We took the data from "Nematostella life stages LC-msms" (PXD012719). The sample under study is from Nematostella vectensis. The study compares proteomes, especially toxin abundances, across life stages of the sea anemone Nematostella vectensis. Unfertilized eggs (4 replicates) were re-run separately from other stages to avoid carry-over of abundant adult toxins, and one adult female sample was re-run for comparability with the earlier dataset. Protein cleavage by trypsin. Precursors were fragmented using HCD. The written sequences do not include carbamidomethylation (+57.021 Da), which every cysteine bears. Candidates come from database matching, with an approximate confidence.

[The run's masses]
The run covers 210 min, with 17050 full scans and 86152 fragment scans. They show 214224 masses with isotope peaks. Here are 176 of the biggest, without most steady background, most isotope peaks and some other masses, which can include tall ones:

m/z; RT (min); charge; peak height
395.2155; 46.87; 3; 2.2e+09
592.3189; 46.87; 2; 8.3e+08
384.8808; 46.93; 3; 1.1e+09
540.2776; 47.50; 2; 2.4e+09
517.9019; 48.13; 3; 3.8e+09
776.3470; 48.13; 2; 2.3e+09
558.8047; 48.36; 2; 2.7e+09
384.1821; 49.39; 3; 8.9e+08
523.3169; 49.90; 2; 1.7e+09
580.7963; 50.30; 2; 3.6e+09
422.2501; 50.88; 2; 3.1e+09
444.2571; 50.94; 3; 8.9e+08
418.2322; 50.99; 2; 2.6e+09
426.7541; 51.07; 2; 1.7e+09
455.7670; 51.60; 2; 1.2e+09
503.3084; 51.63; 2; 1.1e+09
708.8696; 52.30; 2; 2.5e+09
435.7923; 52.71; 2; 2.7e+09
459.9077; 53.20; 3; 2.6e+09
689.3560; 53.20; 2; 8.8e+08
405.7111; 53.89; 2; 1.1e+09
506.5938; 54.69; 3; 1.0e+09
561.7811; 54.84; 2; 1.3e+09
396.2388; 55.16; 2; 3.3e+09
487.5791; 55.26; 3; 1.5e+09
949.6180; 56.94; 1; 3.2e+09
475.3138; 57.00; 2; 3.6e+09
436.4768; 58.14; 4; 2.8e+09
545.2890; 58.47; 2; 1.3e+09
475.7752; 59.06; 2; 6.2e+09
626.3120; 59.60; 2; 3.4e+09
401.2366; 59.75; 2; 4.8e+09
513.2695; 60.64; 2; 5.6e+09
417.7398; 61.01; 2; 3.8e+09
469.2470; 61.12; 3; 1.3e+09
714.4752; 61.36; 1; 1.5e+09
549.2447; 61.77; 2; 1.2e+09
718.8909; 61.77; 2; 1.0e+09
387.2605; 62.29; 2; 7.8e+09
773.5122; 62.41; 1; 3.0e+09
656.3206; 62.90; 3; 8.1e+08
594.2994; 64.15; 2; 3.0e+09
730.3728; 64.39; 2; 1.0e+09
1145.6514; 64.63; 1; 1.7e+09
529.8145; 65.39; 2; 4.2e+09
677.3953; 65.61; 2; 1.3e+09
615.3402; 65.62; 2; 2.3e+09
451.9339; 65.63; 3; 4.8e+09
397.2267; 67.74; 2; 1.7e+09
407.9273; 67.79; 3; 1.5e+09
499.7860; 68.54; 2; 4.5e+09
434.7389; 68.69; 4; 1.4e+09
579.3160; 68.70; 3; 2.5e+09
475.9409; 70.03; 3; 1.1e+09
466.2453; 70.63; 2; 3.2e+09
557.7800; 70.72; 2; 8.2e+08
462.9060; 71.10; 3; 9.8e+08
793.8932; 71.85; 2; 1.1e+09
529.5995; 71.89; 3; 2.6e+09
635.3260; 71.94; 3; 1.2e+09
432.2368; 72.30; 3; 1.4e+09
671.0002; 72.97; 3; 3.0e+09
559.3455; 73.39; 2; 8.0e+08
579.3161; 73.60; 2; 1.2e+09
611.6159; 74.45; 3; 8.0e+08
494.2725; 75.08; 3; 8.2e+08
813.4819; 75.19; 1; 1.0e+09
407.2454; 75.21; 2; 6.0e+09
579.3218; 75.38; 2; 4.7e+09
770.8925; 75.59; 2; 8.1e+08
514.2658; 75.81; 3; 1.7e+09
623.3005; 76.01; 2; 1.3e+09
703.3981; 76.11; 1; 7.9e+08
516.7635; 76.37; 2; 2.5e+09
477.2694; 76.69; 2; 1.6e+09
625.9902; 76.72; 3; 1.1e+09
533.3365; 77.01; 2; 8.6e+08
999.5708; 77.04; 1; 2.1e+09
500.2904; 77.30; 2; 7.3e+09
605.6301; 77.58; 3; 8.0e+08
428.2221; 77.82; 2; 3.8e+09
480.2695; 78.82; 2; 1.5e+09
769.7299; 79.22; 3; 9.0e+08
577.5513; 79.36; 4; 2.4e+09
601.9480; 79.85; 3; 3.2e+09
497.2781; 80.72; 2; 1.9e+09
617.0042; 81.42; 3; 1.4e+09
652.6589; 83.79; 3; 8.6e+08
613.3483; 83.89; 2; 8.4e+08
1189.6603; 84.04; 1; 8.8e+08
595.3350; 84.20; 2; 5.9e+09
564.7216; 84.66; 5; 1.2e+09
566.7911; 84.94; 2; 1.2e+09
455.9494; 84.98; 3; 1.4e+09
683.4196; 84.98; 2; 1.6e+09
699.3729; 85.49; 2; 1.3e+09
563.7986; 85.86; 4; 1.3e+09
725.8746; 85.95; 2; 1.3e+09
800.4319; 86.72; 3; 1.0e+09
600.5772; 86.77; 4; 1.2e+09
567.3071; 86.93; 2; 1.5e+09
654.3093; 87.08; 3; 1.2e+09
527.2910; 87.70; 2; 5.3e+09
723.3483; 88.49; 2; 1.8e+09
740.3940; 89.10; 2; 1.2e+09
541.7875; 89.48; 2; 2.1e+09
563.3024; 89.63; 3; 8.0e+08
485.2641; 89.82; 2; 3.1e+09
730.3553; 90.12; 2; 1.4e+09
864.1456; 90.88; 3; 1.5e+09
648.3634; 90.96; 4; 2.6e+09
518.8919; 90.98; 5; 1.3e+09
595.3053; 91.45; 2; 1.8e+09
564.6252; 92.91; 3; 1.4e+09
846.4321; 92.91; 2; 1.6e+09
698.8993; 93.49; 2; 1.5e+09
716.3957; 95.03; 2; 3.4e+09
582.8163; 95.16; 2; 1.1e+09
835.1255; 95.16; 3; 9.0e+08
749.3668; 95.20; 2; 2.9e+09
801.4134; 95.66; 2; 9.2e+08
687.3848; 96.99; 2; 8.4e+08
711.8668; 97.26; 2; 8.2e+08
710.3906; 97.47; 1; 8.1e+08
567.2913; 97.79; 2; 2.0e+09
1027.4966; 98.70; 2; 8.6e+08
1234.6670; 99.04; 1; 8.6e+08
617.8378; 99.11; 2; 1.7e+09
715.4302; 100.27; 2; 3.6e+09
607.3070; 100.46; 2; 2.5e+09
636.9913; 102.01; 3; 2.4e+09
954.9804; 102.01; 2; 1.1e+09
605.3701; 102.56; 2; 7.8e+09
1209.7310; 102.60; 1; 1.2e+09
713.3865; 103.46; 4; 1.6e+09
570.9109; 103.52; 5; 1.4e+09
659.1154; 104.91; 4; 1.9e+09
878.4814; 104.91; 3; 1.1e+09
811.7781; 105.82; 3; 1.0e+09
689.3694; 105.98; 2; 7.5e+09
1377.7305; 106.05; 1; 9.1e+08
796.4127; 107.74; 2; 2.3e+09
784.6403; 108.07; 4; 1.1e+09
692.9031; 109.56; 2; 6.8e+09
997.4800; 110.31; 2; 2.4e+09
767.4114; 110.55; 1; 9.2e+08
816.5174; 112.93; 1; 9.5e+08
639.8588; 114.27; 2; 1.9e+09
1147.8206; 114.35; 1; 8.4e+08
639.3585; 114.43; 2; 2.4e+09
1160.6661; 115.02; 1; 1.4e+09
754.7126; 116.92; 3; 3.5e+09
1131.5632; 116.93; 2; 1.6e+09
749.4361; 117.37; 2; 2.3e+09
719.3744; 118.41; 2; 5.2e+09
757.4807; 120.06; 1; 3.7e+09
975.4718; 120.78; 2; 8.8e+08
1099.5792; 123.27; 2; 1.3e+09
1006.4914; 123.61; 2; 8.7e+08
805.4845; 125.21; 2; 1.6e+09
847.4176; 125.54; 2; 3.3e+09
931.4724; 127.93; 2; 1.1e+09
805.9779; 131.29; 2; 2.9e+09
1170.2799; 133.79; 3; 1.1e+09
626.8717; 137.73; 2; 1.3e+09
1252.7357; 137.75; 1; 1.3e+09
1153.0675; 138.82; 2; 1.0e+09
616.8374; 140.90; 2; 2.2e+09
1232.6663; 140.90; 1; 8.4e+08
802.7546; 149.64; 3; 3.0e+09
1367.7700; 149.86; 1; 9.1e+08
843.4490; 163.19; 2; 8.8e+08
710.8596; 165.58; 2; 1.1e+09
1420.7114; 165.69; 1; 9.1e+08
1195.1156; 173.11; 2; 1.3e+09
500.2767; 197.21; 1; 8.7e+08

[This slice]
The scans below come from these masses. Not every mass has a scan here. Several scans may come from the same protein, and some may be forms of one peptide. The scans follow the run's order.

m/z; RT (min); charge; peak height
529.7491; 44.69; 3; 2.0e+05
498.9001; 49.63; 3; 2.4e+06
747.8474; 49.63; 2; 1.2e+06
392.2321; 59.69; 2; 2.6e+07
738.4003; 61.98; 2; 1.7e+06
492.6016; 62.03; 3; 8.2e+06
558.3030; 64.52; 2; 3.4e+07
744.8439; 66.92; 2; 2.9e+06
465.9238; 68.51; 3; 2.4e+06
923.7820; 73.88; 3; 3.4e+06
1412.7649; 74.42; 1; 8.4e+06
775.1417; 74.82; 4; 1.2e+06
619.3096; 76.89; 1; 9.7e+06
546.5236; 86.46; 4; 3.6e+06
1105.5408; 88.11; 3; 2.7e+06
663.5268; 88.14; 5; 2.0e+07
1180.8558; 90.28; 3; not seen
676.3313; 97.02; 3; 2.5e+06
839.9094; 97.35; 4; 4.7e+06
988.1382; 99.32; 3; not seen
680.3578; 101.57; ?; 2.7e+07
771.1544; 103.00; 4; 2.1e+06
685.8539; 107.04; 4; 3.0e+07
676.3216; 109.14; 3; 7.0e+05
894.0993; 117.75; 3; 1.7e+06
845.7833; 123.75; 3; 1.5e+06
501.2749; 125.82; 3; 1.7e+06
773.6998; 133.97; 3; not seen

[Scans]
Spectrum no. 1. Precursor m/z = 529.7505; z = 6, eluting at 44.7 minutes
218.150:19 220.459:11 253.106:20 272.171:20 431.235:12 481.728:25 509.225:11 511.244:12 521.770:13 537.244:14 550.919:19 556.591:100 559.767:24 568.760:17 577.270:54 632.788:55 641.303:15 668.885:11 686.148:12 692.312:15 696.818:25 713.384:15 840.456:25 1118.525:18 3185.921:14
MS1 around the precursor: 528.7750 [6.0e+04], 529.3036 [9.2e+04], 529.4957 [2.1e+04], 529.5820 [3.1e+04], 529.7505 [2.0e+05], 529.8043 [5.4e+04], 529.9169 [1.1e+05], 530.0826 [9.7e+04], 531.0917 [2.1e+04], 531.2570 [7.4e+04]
Fragment assignments:
  431.235 y3
  511.244 y8^2+
  1118.525 y9
  559.767 y9^2+
  556.591 y15^3+
  568.760 b10^2+
  632.788 b11^2+
  696.818 b12^2+
Assignment: SSPQRHEEGQQQLPGGNHSPGQHHMQQR picked at isotope +1
How sure: very likely
Alternative assignments: none found
From: Eukaryotic translation initiation factor 4E nuclear import factor 1 (NEMVEDRAFT_v1g248360, A7T0K1)

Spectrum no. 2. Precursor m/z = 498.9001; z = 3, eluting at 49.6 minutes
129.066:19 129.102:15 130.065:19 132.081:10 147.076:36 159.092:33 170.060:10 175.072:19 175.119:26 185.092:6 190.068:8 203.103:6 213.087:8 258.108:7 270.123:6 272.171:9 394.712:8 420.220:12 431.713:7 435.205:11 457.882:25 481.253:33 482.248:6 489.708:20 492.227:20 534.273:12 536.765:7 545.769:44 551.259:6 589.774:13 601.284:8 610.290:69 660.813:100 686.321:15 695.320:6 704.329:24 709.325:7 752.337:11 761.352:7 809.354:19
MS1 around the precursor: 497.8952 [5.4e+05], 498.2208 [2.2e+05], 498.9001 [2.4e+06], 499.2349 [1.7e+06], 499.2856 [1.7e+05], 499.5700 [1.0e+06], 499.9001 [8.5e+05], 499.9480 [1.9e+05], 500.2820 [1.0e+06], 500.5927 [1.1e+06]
Fragment assignments:
  175.119 y1
  435.205 y3
  534.273 y4
  431.713 y7^2+
  481.253 y8^2+
  545.769 y9^2+
  610.290 y10^2+
  660.813 y11^2+
  704.329 y12^2+
  175.072 b2
  536.765 y9-H2O^2+
  601.284 y10-H2O^2+
  695.320 y12-H2O^2+
  258.108 b3-H2O
  147.076 a2
Assignment: SSTEEVRGDVMER
How sure: near certain
Alternative assignments: none found
From: Eukaryotic translation initiation factor 4E nuclear import factor 1 (NEMVEDRAFT_v1g248360, A7T0K1)

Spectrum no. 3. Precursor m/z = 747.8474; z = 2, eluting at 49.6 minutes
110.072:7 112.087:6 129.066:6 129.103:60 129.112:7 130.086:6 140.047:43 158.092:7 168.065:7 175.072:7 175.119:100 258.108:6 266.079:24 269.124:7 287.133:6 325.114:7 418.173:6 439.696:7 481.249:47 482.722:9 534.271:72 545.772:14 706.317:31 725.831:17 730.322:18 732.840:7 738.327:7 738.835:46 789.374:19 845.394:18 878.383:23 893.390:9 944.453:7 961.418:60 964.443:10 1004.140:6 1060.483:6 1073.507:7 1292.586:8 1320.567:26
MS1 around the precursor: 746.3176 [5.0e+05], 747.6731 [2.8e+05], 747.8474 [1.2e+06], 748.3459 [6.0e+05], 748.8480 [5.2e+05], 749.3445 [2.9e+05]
Same neutral mass as scan 2, at another charge and at about the same time. The peaks in common include that scan's b2, y1, y4, y8^2+ and y9^2+.
Fragment assignments:
  175.119 y1
  534.271 y4
  706.317 y6
  481.249 y8^2+
  545.772 y9^2+
  175.072 b2
  789.374 b7
  961.418 b9
  1060.483 b10
  1320.567 b12
  158.092 y1-NH3
  287.133 y2-NH3
  418.173 y3-NH3
  845.394 y7-NH3
  944.453 y8-NH3
  1073.507 y9-NH3
  258.108 b3-H2O
  1292.586 a12
  738.835 precursor-H2O^2+
  112.087 imm R-NH3
  129.112 imm R
Assignment: SSTEEVRGDVMER
How sure: near certain
Alternative assignments: none found
From: Eukaryotic translation initiation factor 4E nuclear import factor 1 (NEMVEDRAFT_v1g248360, A7T0K1)

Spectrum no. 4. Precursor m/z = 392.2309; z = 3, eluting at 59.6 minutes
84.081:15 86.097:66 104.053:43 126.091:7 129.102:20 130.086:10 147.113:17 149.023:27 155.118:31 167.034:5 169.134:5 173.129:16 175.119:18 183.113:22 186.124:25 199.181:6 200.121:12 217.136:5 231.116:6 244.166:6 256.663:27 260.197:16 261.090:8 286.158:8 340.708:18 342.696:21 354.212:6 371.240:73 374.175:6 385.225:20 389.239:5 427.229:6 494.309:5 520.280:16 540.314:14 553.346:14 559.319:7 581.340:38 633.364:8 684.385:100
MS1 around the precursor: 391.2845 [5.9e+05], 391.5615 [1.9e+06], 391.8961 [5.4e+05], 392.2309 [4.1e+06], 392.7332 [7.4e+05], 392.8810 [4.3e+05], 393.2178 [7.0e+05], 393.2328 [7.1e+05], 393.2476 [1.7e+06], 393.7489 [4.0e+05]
Fragment assignments:
  147.113 y1
  260.197 y2
  389.239 y3
  520.280 y4
  633.364 y5
  427.229 b5
  540.314 b6
  129.102 y1-H2O
  130.086 y1-NH3
  374.175 int(LME)
  84.081 imm K-NH3
  86.097 imm L/I
  104.053 imm M
Assignment: SGKGPILMELK picked at isotope +2
How sure: near certain
Alternative assignments: none found
From: Pyruvate dehydrogenase E1 component subunit alpha (NEMVEDRAFT_v1g233533, A7SRY1)

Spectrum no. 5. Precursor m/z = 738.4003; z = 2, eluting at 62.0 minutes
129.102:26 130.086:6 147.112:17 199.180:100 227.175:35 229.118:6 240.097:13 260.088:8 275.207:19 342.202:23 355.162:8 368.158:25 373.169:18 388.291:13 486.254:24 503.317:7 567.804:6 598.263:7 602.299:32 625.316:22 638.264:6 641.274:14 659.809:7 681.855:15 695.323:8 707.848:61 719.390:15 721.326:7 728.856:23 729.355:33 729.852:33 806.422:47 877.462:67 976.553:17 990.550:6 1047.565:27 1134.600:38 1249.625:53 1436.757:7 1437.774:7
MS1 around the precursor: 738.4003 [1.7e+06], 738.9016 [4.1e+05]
Fragment assignments:
  147.112 y1
  275.207 y2
  388.291 y3
  503.317 y4
  719.390 y6
  806.422 y7
  877.462 y8
  990.550 y9
  1047.565 y10
  1134.600 y11
  567.804 y11^2+
  1249.625 y12
  625.316 y12^2+
  681.855 y13^2+
  227.175 b2
  342.202 b3
  486.254 b5
  129.102 y1-H2O
  130.086 y1-NH3
  199.180 a2
  229.118 int(LD)
  260.088 int(DSG)
  373.169 int(LDSG)
Assignment: LLDSGLASTDDIKK
How sure: near certain
Alternative assignments: none found
From: Pyruvate dehydrogenase E1 component subunit alpha (NEMVEDRAFT_v1g233533, A7SRY1)

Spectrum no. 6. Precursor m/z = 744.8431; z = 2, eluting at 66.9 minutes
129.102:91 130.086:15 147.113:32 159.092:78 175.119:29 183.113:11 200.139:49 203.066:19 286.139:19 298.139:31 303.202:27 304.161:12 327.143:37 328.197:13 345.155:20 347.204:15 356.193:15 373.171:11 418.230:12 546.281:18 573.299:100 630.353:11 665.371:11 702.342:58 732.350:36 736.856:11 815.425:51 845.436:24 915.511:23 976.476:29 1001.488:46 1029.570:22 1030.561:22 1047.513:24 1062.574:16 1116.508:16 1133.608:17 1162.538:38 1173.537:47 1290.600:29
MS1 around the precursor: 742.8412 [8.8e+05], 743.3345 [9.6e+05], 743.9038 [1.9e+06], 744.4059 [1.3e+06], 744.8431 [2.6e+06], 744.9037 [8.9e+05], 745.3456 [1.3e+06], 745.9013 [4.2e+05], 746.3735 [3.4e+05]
Fragment assignments:
  175.119 y1
  347.204 y3
  573.299 y5
  702.342 y6
  815.425 y7
  1001.488 y9
  1116.508 y10
  1173.537 y11
  203.066 b2
  373.171 b4
  298.139 b3-H2O
  286.139 int(LGD)
Assignment: DSLGDGEIEPEATR
How sure: near certain
Alternative assignments: none found
From: Eukaryotic translation initiation factor 4E nuclear import factor 1 (NEMVEDRAFT_v1g248360, A7T0K1)

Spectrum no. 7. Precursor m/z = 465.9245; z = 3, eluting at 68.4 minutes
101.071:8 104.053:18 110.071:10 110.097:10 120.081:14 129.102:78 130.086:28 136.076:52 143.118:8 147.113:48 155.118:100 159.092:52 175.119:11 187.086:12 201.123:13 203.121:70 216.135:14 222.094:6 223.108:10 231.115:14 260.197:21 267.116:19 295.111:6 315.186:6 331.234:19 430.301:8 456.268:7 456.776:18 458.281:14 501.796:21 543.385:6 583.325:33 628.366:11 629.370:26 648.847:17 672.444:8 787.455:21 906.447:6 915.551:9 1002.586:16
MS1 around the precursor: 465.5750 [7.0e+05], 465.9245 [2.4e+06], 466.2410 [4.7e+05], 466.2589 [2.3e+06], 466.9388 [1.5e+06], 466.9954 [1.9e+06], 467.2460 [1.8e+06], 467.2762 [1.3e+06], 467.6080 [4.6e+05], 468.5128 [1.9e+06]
Fragment assignments:
  147.113 y1
  260.197 y2
  331.234 y3
  430.301 y4
  543.385 y5
  787.455 y7
  915.551 y8
  458.281 y8^2+
  1002.586 y9
  501.796 y9^2+
  583.325 y10^2+
  648.847 y11^2+
  231.115 b2
  129.102 y1-H2O
  130.086 y1-NH3
  203.121 a2
  216.135 int(SK)
  267.116 int(MY-CO)
  295.111 int(MY)
  104.053 imm M
  136.076 imm Y
Assignment: VMYSKDELVALK
How sure: near certain
Alternative assignments: none found
From: Eukaryotic translation initiation factor 4E nuclear import factor 1 (NEMVEDRAFT_v1g248360, A7T0K1)

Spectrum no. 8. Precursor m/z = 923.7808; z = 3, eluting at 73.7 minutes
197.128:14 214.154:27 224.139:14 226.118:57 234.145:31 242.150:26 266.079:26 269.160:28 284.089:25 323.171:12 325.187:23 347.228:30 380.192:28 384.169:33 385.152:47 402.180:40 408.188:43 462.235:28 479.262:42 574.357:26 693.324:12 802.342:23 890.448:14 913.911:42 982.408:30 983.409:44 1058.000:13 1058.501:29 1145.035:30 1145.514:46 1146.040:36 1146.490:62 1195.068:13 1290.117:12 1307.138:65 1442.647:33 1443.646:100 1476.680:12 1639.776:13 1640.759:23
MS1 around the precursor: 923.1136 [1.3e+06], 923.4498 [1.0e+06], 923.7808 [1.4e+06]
Fragment assignments:
  234.145 y2
  347.228 y3
  574.357 y5
  890.448 y8
  1476.680 y14
  1639.776 y15
  1058.000 y19^2+
  1145.035 y21^2+
  1307.138 y24^2+
  380.192 b4
  479.262 b5
  1058.501 y10-NH3
  462.235 b5-NH3
  1145.514 b22-H2O^2+
  224.139 a3
  323.171 int(PPQ)
  325.187 int(PQV)
Assignment: GPPQVSSPQLHYGETNNASNDNILSK picked at isotope +2
How sure: very likely
Alternative assignments: none found
From: Eukaryotic translation initiation factor 4E nuclear import factor 1 (NEMVEDRAFT_v1g248360, A7T0K1)

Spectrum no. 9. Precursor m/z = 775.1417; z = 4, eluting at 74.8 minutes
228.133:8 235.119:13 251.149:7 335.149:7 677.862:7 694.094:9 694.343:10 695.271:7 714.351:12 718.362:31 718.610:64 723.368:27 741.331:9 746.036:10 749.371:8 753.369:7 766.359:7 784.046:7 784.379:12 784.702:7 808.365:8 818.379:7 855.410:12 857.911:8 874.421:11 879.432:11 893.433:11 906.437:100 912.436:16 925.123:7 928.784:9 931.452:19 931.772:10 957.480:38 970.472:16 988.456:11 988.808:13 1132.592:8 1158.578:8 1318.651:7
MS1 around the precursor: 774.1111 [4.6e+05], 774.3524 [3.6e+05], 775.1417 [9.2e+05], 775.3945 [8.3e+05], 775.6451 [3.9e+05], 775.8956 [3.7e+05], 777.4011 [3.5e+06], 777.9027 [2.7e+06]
Fragment assignments:
  857.911 y15^2+
  906.437 y16^2+
  970.472 y17^2+
  1318.651 y24^2+
  879.432 y24^3+
  925.123 y25^3+
  694.094 y25^4+
  957.480 y26^3+
  718.362 y26^4+
  228.133 b2
  1158.578 b11
  694.343 y25^4+ isotope
  718.610 y26^4+ isotope
Assignment: NIPHNDGSPLLKPTAFRPYPGSSYSPER
How sure: toss-up
Alternative assignments: none found
From: Eukaryotic translation initiation factor 4E nuclear import factor 1 (NEMVEDRAFT_v1g248360, A7T0K1), if the peptide is right

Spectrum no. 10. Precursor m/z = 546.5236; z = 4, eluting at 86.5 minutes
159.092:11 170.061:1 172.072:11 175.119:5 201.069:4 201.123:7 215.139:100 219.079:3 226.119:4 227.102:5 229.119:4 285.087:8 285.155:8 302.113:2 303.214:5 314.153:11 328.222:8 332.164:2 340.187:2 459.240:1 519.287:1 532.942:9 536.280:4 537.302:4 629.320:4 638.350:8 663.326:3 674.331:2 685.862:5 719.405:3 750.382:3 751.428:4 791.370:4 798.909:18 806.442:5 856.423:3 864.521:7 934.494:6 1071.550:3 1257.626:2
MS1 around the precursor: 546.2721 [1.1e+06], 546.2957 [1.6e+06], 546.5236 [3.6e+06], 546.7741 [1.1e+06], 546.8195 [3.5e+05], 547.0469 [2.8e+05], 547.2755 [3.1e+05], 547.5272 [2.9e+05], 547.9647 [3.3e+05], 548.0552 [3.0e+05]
Fragment assignments:
  175.119 y1
  303.214 y2
  519.287 y4
  719.405 y6
  806.442 y7
  934.494 y8
  1071.550 y9
  536.280 y9^2+
  1257.626 y10
  629.320 y10^2+
  685.862 y11^2+
  750.382 y12^2+
  798.909 y13^2+
  532.942 y13^3+
  856.423 y14^2+
  172.072 b2
  285.155 b3
  459.240 y8-NH3^2+
  340.187 int(PEI)
  663.326 int(PEIWH)
  159.092 imm W
Assignment: NGIWDPEIWHQSSLSEKR picked at isotope +1
How sure: near certain
Alternative assignments: none found
From: Eukaryotic translation initiation factor 4E nuclear import factor 1 (NEMVEDRAFT_v1g248360, A7T0K1)

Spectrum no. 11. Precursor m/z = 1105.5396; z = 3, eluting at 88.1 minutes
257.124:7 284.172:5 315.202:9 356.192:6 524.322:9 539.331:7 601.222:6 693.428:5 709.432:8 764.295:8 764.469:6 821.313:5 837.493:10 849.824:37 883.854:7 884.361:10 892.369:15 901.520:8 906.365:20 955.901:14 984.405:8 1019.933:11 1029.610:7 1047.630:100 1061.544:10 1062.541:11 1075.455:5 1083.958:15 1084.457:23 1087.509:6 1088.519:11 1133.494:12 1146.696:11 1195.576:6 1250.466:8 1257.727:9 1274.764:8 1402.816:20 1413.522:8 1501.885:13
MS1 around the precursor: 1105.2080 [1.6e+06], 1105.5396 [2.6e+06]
Fragment assignments:
  284.172 y2
  539.331 y5
  709.432 y7
  837.493 y9
  1047.630 y11
  524.322 y11^2+
  1146.696 y12
  1274.764 y13
  1402.816 y15
  1501.885 y16
  601.222 b6
  821.313 b8
  1250.466 b11
  1413.522 b12
  849.824 b16^2+
  906.365 b17^2+
  955.901 b18^2+
  984.405 b19^2+
  1019.933 b20^2+
  1083.958 b21^2+
  1133.494 b22^2+
  1257.727 y13-NH3
  1075.455 b21-NH3^2+
  257.124 int(GAQ)
  356.192 int(VGAQ)
  1084.457 b21^2+ isotope
Assignment: GGSMHMYGHEYYGGNGIVGAQVPLGAGIALAHK picked at isotope +2
How sure: near certain
Alternative assignments: none found
From: Pyruvate dehydrogenase E1 component subunit alpha (NEMVEDRAFT_v1g233533, A7SRY1)

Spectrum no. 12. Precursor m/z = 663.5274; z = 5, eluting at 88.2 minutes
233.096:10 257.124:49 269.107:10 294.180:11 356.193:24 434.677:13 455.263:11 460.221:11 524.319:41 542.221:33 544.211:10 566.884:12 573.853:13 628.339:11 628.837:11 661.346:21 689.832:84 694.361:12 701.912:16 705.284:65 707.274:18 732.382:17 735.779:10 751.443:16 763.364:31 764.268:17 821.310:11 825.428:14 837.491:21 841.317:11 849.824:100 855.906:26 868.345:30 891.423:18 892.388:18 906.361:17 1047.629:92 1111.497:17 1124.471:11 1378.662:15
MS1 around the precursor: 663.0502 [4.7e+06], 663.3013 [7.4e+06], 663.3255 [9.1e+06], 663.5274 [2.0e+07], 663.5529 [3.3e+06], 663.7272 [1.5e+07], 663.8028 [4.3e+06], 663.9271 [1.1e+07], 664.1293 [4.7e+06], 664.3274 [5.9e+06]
Fragment assignments:
  837.491 y9
  1047.629 y11
  524.319 y11^2+
  573.853 y12^2+
  701.912 y15^2+
  751.443 y16^2+
  821.310 b8
  544.211 b10^2+
  707.274 b12^2+
  735.779 b13^2+
  849.824 b16^2+
  566.884 b16^3+
  906.361 b17^2+
  841.317 b16-NH3^2+
  1124.471 b22-H2O^2+
  257.124 int(GAQ)
  269.107 int(MH)
  356.193 int(VGAQ)
Assignment: GGSMHMYGHEYYGGNGIVGAQVPLGAGIALAHK picked at isotope +1
How sure: very likely
Alternative assignments: none found
From: Pyruvate dehydrogenase E1 component subunit alpha (NEMVEDRAFT_v1g233533, A7SRY1)

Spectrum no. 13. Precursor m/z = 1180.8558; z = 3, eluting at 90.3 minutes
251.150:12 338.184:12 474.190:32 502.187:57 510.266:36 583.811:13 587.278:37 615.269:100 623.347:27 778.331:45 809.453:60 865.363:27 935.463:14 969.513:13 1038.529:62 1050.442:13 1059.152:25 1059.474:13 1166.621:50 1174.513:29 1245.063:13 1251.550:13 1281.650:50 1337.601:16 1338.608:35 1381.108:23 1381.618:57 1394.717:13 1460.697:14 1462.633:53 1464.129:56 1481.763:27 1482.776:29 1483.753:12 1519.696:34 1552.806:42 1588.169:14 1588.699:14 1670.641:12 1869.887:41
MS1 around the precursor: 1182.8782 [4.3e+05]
Fragment assignments:
  338.184 y2
  510.266 y4
  623.347 y5
  809.453 y7
  1038.529 y9
  1166.621 y10
  583.811 y10^2+
  1281.650 y11
  1394.717 y12
  1481.763 y13
  1552.806 y14
  1869.887 y17
  935.463 y17^2+
  1245.063 y22^2+
  1337.601 y24^2+
  1381.108 y25^2+
  1462.633 y26^2+
  502.187 b4
  615.269 b5
  778.331 b6
  865.363 b7
  1050.442 b9
  474.190 a4
  587.278 a5
  1174.513 precursor-NH3^3+
  251.150 int(HL)
  1381.618 y25^2+ isotope
  1482.776 y13 isotope
Assignment: GFCHLYSGQEACCVGMEASIDKNDSVITAYR picked at isotope +2
How sure: near certain
Alternative assignments: none found
From: Pyruvate dehydrogenase E1 component subunit alpha (NEMVEDRAFT_v1g233533, A7SRY1)

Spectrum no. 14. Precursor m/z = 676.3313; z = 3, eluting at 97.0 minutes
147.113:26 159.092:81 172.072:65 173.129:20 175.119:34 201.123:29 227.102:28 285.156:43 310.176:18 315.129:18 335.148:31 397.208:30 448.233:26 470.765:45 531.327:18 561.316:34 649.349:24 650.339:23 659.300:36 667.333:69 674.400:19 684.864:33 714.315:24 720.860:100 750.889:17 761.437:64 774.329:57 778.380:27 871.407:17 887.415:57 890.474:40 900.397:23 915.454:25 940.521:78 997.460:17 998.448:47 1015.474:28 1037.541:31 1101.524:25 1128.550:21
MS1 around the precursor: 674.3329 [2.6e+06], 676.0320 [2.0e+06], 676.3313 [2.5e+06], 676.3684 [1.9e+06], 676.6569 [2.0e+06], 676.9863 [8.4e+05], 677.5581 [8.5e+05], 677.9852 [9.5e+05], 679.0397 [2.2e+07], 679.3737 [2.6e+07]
Fragment assignments:
  147.113 y1
  650.339 y6
  915.454 y8
  1101.524 y9
  720.860 y12^2+
  871.407 y14^2+
  172.072 b2
  285.156 b3
  159.092 imm W
Assignment: NGIWDPEIWHQSSLSEK picked at isotope +1
How sure: near certain
Alternative assignments: none found
From: Eukaryotic translation initiation factor 4E nuclear import factor 1 (NEMVEDRAFT_v1g248360, A7T0K1)

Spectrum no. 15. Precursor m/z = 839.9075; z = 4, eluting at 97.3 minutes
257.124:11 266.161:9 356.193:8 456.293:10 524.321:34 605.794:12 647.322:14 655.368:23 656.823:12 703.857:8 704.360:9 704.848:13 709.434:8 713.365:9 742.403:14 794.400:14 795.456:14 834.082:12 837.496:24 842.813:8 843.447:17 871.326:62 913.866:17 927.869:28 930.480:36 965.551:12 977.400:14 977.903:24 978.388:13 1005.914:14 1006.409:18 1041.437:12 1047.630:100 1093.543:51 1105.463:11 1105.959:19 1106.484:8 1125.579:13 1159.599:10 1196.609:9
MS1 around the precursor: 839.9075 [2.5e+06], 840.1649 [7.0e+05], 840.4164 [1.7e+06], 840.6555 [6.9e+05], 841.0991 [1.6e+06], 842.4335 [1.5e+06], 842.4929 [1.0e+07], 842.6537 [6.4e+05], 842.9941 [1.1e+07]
Fragment assignments: none
Assignment: no reliable match

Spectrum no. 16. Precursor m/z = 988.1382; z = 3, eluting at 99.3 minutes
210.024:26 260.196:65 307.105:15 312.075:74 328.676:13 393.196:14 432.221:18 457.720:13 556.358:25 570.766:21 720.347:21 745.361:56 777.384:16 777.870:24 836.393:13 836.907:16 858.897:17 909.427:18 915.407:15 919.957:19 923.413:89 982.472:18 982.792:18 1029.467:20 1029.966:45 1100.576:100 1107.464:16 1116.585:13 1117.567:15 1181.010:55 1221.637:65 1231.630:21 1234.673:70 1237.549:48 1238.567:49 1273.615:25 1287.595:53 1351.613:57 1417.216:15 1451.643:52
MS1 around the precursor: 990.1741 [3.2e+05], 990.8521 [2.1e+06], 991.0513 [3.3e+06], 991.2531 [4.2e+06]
Fragment assignments:
  260.196 y2
  1116.585 y10
  328.676 b5^2+
  393.196 b6^2+
  457.720 b7^2+
  570.766 b9^2+
  720.347 b11^2+
  858.897 b13^2+
  923.413 b14^2+
  1029.467 b16^2+
  1181.010 b19^2+
  1237.549 b20^2+
  1351.613 b22^2+
  1029.966 b16^2+ isotope
Assignment: RRDVEEEPEWLNYEPDSSEIVELK picked at isotope +1
How sure: near certain
Alternative assignments: none found
From: Eukaryotic translation initiation factor 4E nuclear import factor 1 (NEMVEDRAFT_v1g248360, A7T0K1)

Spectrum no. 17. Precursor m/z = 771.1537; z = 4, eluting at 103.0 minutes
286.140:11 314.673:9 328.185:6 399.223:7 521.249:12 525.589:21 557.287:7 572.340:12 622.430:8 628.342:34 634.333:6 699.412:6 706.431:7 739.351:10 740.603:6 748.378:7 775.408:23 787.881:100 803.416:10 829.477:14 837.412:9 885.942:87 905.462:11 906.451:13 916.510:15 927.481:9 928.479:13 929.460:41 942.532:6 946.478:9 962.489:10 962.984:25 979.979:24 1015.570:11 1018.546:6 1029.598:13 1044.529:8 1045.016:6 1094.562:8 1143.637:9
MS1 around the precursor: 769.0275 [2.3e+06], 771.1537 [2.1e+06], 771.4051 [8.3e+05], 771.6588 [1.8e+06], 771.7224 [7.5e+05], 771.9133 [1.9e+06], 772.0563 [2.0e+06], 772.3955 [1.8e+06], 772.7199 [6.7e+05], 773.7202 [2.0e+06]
Fragment assignments:
  557.287 y5
  739.351 y13^2+
  787.881 y14^2+
  525.589 y14^3+
  837.412 y15^2+
  885.942 y16^2+
  929.460 y17^2+
  979.979 y18^2+
  928.479 y26^3+
  622.430 b6
  1045.016 y19-NH3^2+
  1018.546 b20-H2O^2+
  286.140 int(TSP)
Assignment: GLKPLLGPEAFTSPVPSQSFMSPRPPMGR
How sure: very likely
Alternative assignments: none found
From: Eukaryotic translation initiation factor 4E nuclear import factor 1 (NEMVEDRAFT_v1g248360, A7T0K1)

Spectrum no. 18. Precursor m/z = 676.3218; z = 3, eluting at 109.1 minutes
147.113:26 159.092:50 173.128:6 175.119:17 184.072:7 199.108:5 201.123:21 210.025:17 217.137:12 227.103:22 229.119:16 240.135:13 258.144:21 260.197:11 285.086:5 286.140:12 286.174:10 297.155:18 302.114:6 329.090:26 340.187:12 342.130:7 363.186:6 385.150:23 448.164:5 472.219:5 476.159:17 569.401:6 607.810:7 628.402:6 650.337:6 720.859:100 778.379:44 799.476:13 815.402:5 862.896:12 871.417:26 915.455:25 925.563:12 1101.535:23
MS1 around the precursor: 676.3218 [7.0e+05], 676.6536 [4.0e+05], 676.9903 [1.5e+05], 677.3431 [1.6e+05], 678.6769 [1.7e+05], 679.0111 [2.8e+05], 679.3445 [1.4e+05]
Fragment assignments:
  147.113 y1
  363.186 y3
  650.337 y6
  915.455 y8
  1101.535 y9
  607.810 y10^2+
  720.859 y12^2+
  871.417 y14^2+
  286.140 b3
  472.219 b4
  862.896 y14-NH3^2+
  258.144 a3
  173.128 int(SL-CO)
  199.108 int(PE-CO)
  201.123 int(SL)
  227.103 int(PE)
  302.114 int(WD)
  340.187 int(PEI)
  342.130 int(DPE)
  159.092 imm W
Assignment: N[Deamidated]GIWDPEIWHQSSLSEK
How sure: very likely
Alternative assignments: none found
From: Eukaryotic translation initiation factor 4E nuclear import factor 1 (NEMVEDRAFT_v1g248360, A7T0K1)

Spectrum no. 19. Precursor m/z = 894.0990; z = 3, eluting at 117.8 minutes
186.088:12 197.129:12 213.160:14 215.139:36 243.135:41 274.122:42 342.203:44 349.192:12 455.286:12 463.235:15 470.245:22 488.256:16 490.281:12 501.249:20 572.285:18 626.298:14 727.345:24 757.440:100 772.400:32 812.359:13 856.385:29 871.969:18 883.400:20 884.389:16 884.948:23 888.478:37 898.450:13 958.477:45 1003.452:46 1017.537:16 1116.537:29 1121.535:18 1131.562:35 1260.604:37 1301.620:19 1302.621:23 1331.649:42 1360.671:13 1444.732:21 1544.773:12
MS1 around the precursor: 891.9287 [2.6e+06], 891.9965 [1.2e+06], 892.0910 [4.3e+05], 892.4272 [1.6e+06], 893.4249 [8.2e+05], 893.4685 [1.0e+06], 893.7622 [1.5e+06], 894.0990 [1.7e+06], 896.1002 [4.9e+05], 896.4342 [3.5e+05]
Fragment assignments:
  349.192 y3
  463.235 y4
  626.298 y5
  727.345 y6
  856.385 y7
  1003.452 y8
  1116.537 y9
  1301.620 y11
  274.122 b2
  488.256 b4
  470.245 b4-H2O
  1302.621 y11 isotope
Assignment: ICLTLYGDGAANQGQLFETYNMAK picked at isotope +2
How sure: very likely
Alternative assignments: none found
From: Pyruvate dehydrogenase E1 component subunit alpha (NEMVEDRAFT_v1g233533, A7SRY1)

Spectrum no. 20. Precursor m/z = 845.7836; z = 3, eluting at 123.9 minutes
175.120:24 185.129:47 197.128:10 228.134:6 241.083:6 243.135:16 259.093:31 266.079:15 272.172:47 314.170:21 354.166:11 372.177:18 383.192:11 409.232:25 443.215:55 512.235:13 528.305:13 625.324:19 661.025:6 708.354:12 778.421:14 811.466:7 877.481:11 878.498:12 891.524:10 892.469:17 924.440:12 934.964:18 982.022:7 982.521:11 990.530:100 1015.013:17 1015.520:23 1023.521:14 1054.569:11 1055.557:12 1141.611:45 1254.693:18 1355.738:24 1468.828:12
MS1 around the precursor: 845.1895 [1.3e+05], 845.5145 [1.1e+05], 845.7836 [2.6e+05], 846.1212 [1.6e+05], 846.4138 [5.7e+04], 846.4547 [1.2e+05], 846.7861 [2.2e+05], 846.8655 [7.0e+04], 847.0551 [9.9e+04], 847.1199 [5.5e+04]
Fragment assignments:
  175.120 y1
  272.172 y2
  409.232 y3
  778.421 y6
  891.524 y7
  1054.569 y8
  1141.611 y9
  1254.693 y10
  1355.738 y11
  1468.828 y12
  892.469 y15^2+
  990.530 y17^2+
  185.129 b2
  314.170 b3
  443.215 b4
  982.022 y17-NH3^2+
  197.128 int(PV)
  241.083 int(EE-H2O)
  243.135 int(LE)
  259.093 int(EE)
  354.166 int(LEE-H2O)
  372.177 int(LEE)
  383.192 int(PVGE)
  512.235 int(PVGEE)
  982.521 y17-NH3^2+ isotope
Assignment: ALEEIPVGEELTISYIQQLHPR
How sure: near certain
Alternative assignments: none found
From: Histone-lysine N-methyltransferase SMYD3 (NEMVEDRAFT_v1g214071, A7SLD5)

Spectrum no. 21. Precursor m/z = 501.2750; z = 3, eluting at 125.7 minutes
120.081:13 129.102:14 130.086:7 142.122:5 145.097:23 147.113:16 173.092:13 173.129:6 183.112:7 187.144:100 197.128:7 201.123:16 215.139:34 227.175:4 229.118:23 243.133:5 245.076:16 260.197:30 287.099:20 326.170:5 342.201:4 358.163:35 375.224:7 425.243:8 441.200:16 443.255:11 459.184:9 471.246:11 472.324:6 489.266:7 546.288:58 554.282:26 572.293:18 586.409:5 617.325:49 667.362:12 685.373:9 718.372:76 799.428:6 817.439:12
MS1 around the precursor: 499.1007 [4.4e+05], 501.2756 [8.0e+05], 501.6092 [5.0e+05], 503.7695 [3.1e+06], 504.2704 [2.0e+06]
Fragment assignments:
  147.113 y1
  260.197 y2
  375.224 y3
  489.266 y4
  546.288 y5
  617.325 y6
  718.372 y7
  817.439 y8
  215.139 b2
  443.255 b4
  572.293 b5
  685.373 b6
  129.102 y1-H2O
  130.086 y1-NH3
  799.428 y8-H2O
  197.128 b2-H2O
  425.243 b4-H2O
  554.282 b5-H2O
  667.362 b6-H2O
  187.144 a2
  145.097 int(TA-CO)
  173.092 int(TA)
  173.129 int(VT-CO)
  183.112 int(VT-H2O)
  201.123 int(VT)
  227.175 int(IL)
  229.118 int(LD)
  243.133 int(EL)
  245.076 int(DE)
  287.099 int(GND)
  342.201 int(ILD)
  358.163 int(LDE)
  471.246 int(ILDE)
Assignment: TILDELVTAGNDLK
How sure: near certain
Alternative assignments: none found
From: Eukaryotic translation initiation factor 4E nuclear import factor 1 (NEMVEDRAFT_v1g248360, A7T0K1)

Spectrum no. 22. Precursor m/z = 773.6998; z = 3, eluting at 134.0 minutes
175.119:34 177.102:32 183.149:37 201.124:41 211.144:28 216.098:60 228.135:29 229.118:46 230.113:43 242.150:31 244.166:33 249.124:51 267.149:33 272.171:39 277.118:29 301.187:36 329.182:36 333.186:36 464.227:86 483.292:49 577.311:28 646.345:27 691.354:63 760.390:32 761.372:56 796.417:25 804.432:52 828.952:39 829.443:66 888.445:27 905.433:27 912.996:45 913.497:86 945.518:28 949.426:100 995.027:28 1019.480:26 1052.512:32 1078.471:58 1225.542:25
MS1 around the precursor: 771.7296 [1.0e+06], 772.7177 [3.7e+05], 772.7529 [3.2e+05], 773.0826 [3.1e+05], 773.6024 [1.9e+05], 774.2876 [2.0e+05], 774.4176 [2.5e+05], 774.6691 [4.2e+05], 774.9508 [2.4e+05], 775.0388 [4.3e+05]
Fragment assignments:
  175.119 y1
  272.171 y2
  760.390 y6
  888.445 y7
  1019.480 y8
Assignment: SPSPAEMVQQLMMQTQMQPR picked at isotope +1
How sure: likely
Alternative assignments: none found
From: Eukaryotic translation initiation factor 4E nuclear import factor 1 (NEMVEDRAFT_v1g248360, A7T0K1), if the peptide is right

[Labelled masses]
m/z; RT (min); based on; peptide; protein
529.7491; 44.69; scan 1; SSPQRHEEGQQQLPGGNHSPGQHHMQQR picked at isotope +1; Eukaryotic translation initiation factor 4E nuclear import factor 1 (A7T0K1)
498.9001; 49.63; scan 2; SSTEEVRGDVMER; Eukaryotic translation initiation factor 4E nuclear import factor 1 (A7T0K1)
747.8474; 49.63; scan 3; SSTEEVRGDVMER; Eukaryotic translation initiation factor 4E nuclear import factor 1 (A7T0K1)
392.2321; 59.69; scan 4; SGKGPILMELK picked at isotope +2; Pyruvate dehydrogenase E1 component subunit alpha (A7SRY1)
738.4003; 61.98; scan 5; LLDSGLASTDDIKK; Pyruvate dehydrogenase E1 component subunit alpha (A7SRY1)
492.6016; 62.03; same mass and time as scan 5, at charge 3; LLDSGLASTDDIKK; Pyruvate dehydrogenase E1 component subunit alpha (A7SRY1)
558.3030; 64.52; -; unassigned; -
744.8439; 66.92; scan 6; DSLGDGEIEPEATR; Eukaryotic translation initiation factor 4E nuclear import factor 1 (A7T0K1)
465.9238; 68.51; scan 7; VMYSKDELVALK; Eukaryotic translation initiation factor 4E nuclear import factor 1 (A7T0K1)
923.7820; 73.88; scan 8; GPPQVSSPQLHYGETNNASNDNILSK picked at isotope +2; Eukaryotic translation initiation factor 4E nuclear import factor 1 (A7T0K1)
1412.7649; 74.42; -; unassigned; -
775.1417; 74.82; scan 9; NIPHNDGSPLLKPTAFRPYPGSSYSPER (uncertain); Eukaryotic translation initiation factor 4E nuclear import factor 1 (A7T0K1), if the peptide is right
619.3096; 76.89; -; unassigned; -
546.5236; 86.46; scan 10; NGIWDPEIWHQSSLSEKR picked at isotope +1; Eukaryotic translation initiation factor 4E nuclear import factor 1 (A7T0K1)
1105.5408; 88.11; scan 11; GGSMHMYGHEYYGGNGIVGAQVPLGAGIALAHK picked at isotope +2; Pyruvate dehydrogenase E1 component subunit alpha (A7SRY1)
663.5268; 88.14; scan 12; GGSMHMYGHEYYGGNGIVGAQVPLGAGIALAHK picked at isotope +1; Pyruvate dehydrogenase E1 component subunit alpha (A7SRY1)
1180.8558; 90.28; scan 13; GFCHLYSGQEACCVGMEASIDKNDSVITAYR picked at isotope +2; Pyruvate dehydrogenase E1 component subunit alpha (A7SRY1)
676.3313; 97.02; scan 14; NGIWDPEIWHQSSLSEK picked at isotope +1; Eukaryotic translation initiation factor 4E nuclear import factor 1 (A7T0K1)
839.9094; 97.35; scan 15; unassigned; -
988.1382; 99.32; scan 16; RRDVEEEPEWLNYEPDSSEIVELK picked at isotope +1; Eukaryotic translation initiation factor 4E nuclear import factor 1 (A7T0K1)
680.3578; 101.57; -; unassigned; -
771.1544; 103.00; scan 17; GLKPLLGPEAFTSPVPSQSFMSPRPPMGR; Eukaryotic translation initiation factor 4E nuclear import factor 1 (A7T0K1)
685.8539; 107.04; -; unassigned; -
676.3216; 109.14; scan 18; N[Deamidated]GIWDPEIWHQSSLSEK; Eukaryotic translation initiation factor 4E nuclear import factor 1 (A7T0K1)
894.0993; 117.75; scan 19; ICLTLYGDGAANQGQLFETYNMAK picked at isotope +2; Pyruvate dehydrogenase E1 component subunit alpha (A7SRY1)
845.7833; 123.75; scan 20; ALEEIPVGEELTISYIQQLHPR; Histone-lysine N-methyltransferase SMYD3 (A7SLD5)
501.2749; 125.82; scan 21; TILDELVTAGNDLK; Eukaryotic translation initiation factor 4E nuclear import factor 1 (A7T0K1)
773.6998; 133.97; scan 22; SPSPAEMVQQLMMQTQMQPR picked at isotope +1 (uncertain); Eukaryotic translation initiation factor 4E nuclear import factor 1 (A7T0K1), if the peptide is right

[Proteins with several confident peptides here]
- Scans 1, 2, 3, 6, 7, 8, 10, 14, 16, 17, 18 and 21: 10 peptides of Eukaryotic translation initiation factor 4E nuclear import factor 1 (NEMVEDRAFT_v1g248360, A7T0K1). These scans cover residues 51-76, 95-112, 232-255, 273-286, 721-749, 961-973, 1030-1057 and 1224-1249 of its 1311 residues. Scans 9 and 22 may belong here too.
- Scans 4, 5, 11, 12, 13 and 19: 5 peptides of Pyruvate dehydrogenase E1 component subunit alpha (NEMVEDRAFT_v1g233533, A7SRY1). These scans cover residues 92-122, 153-185, 192-215, 278-288 and 327-340 of its 394 residues.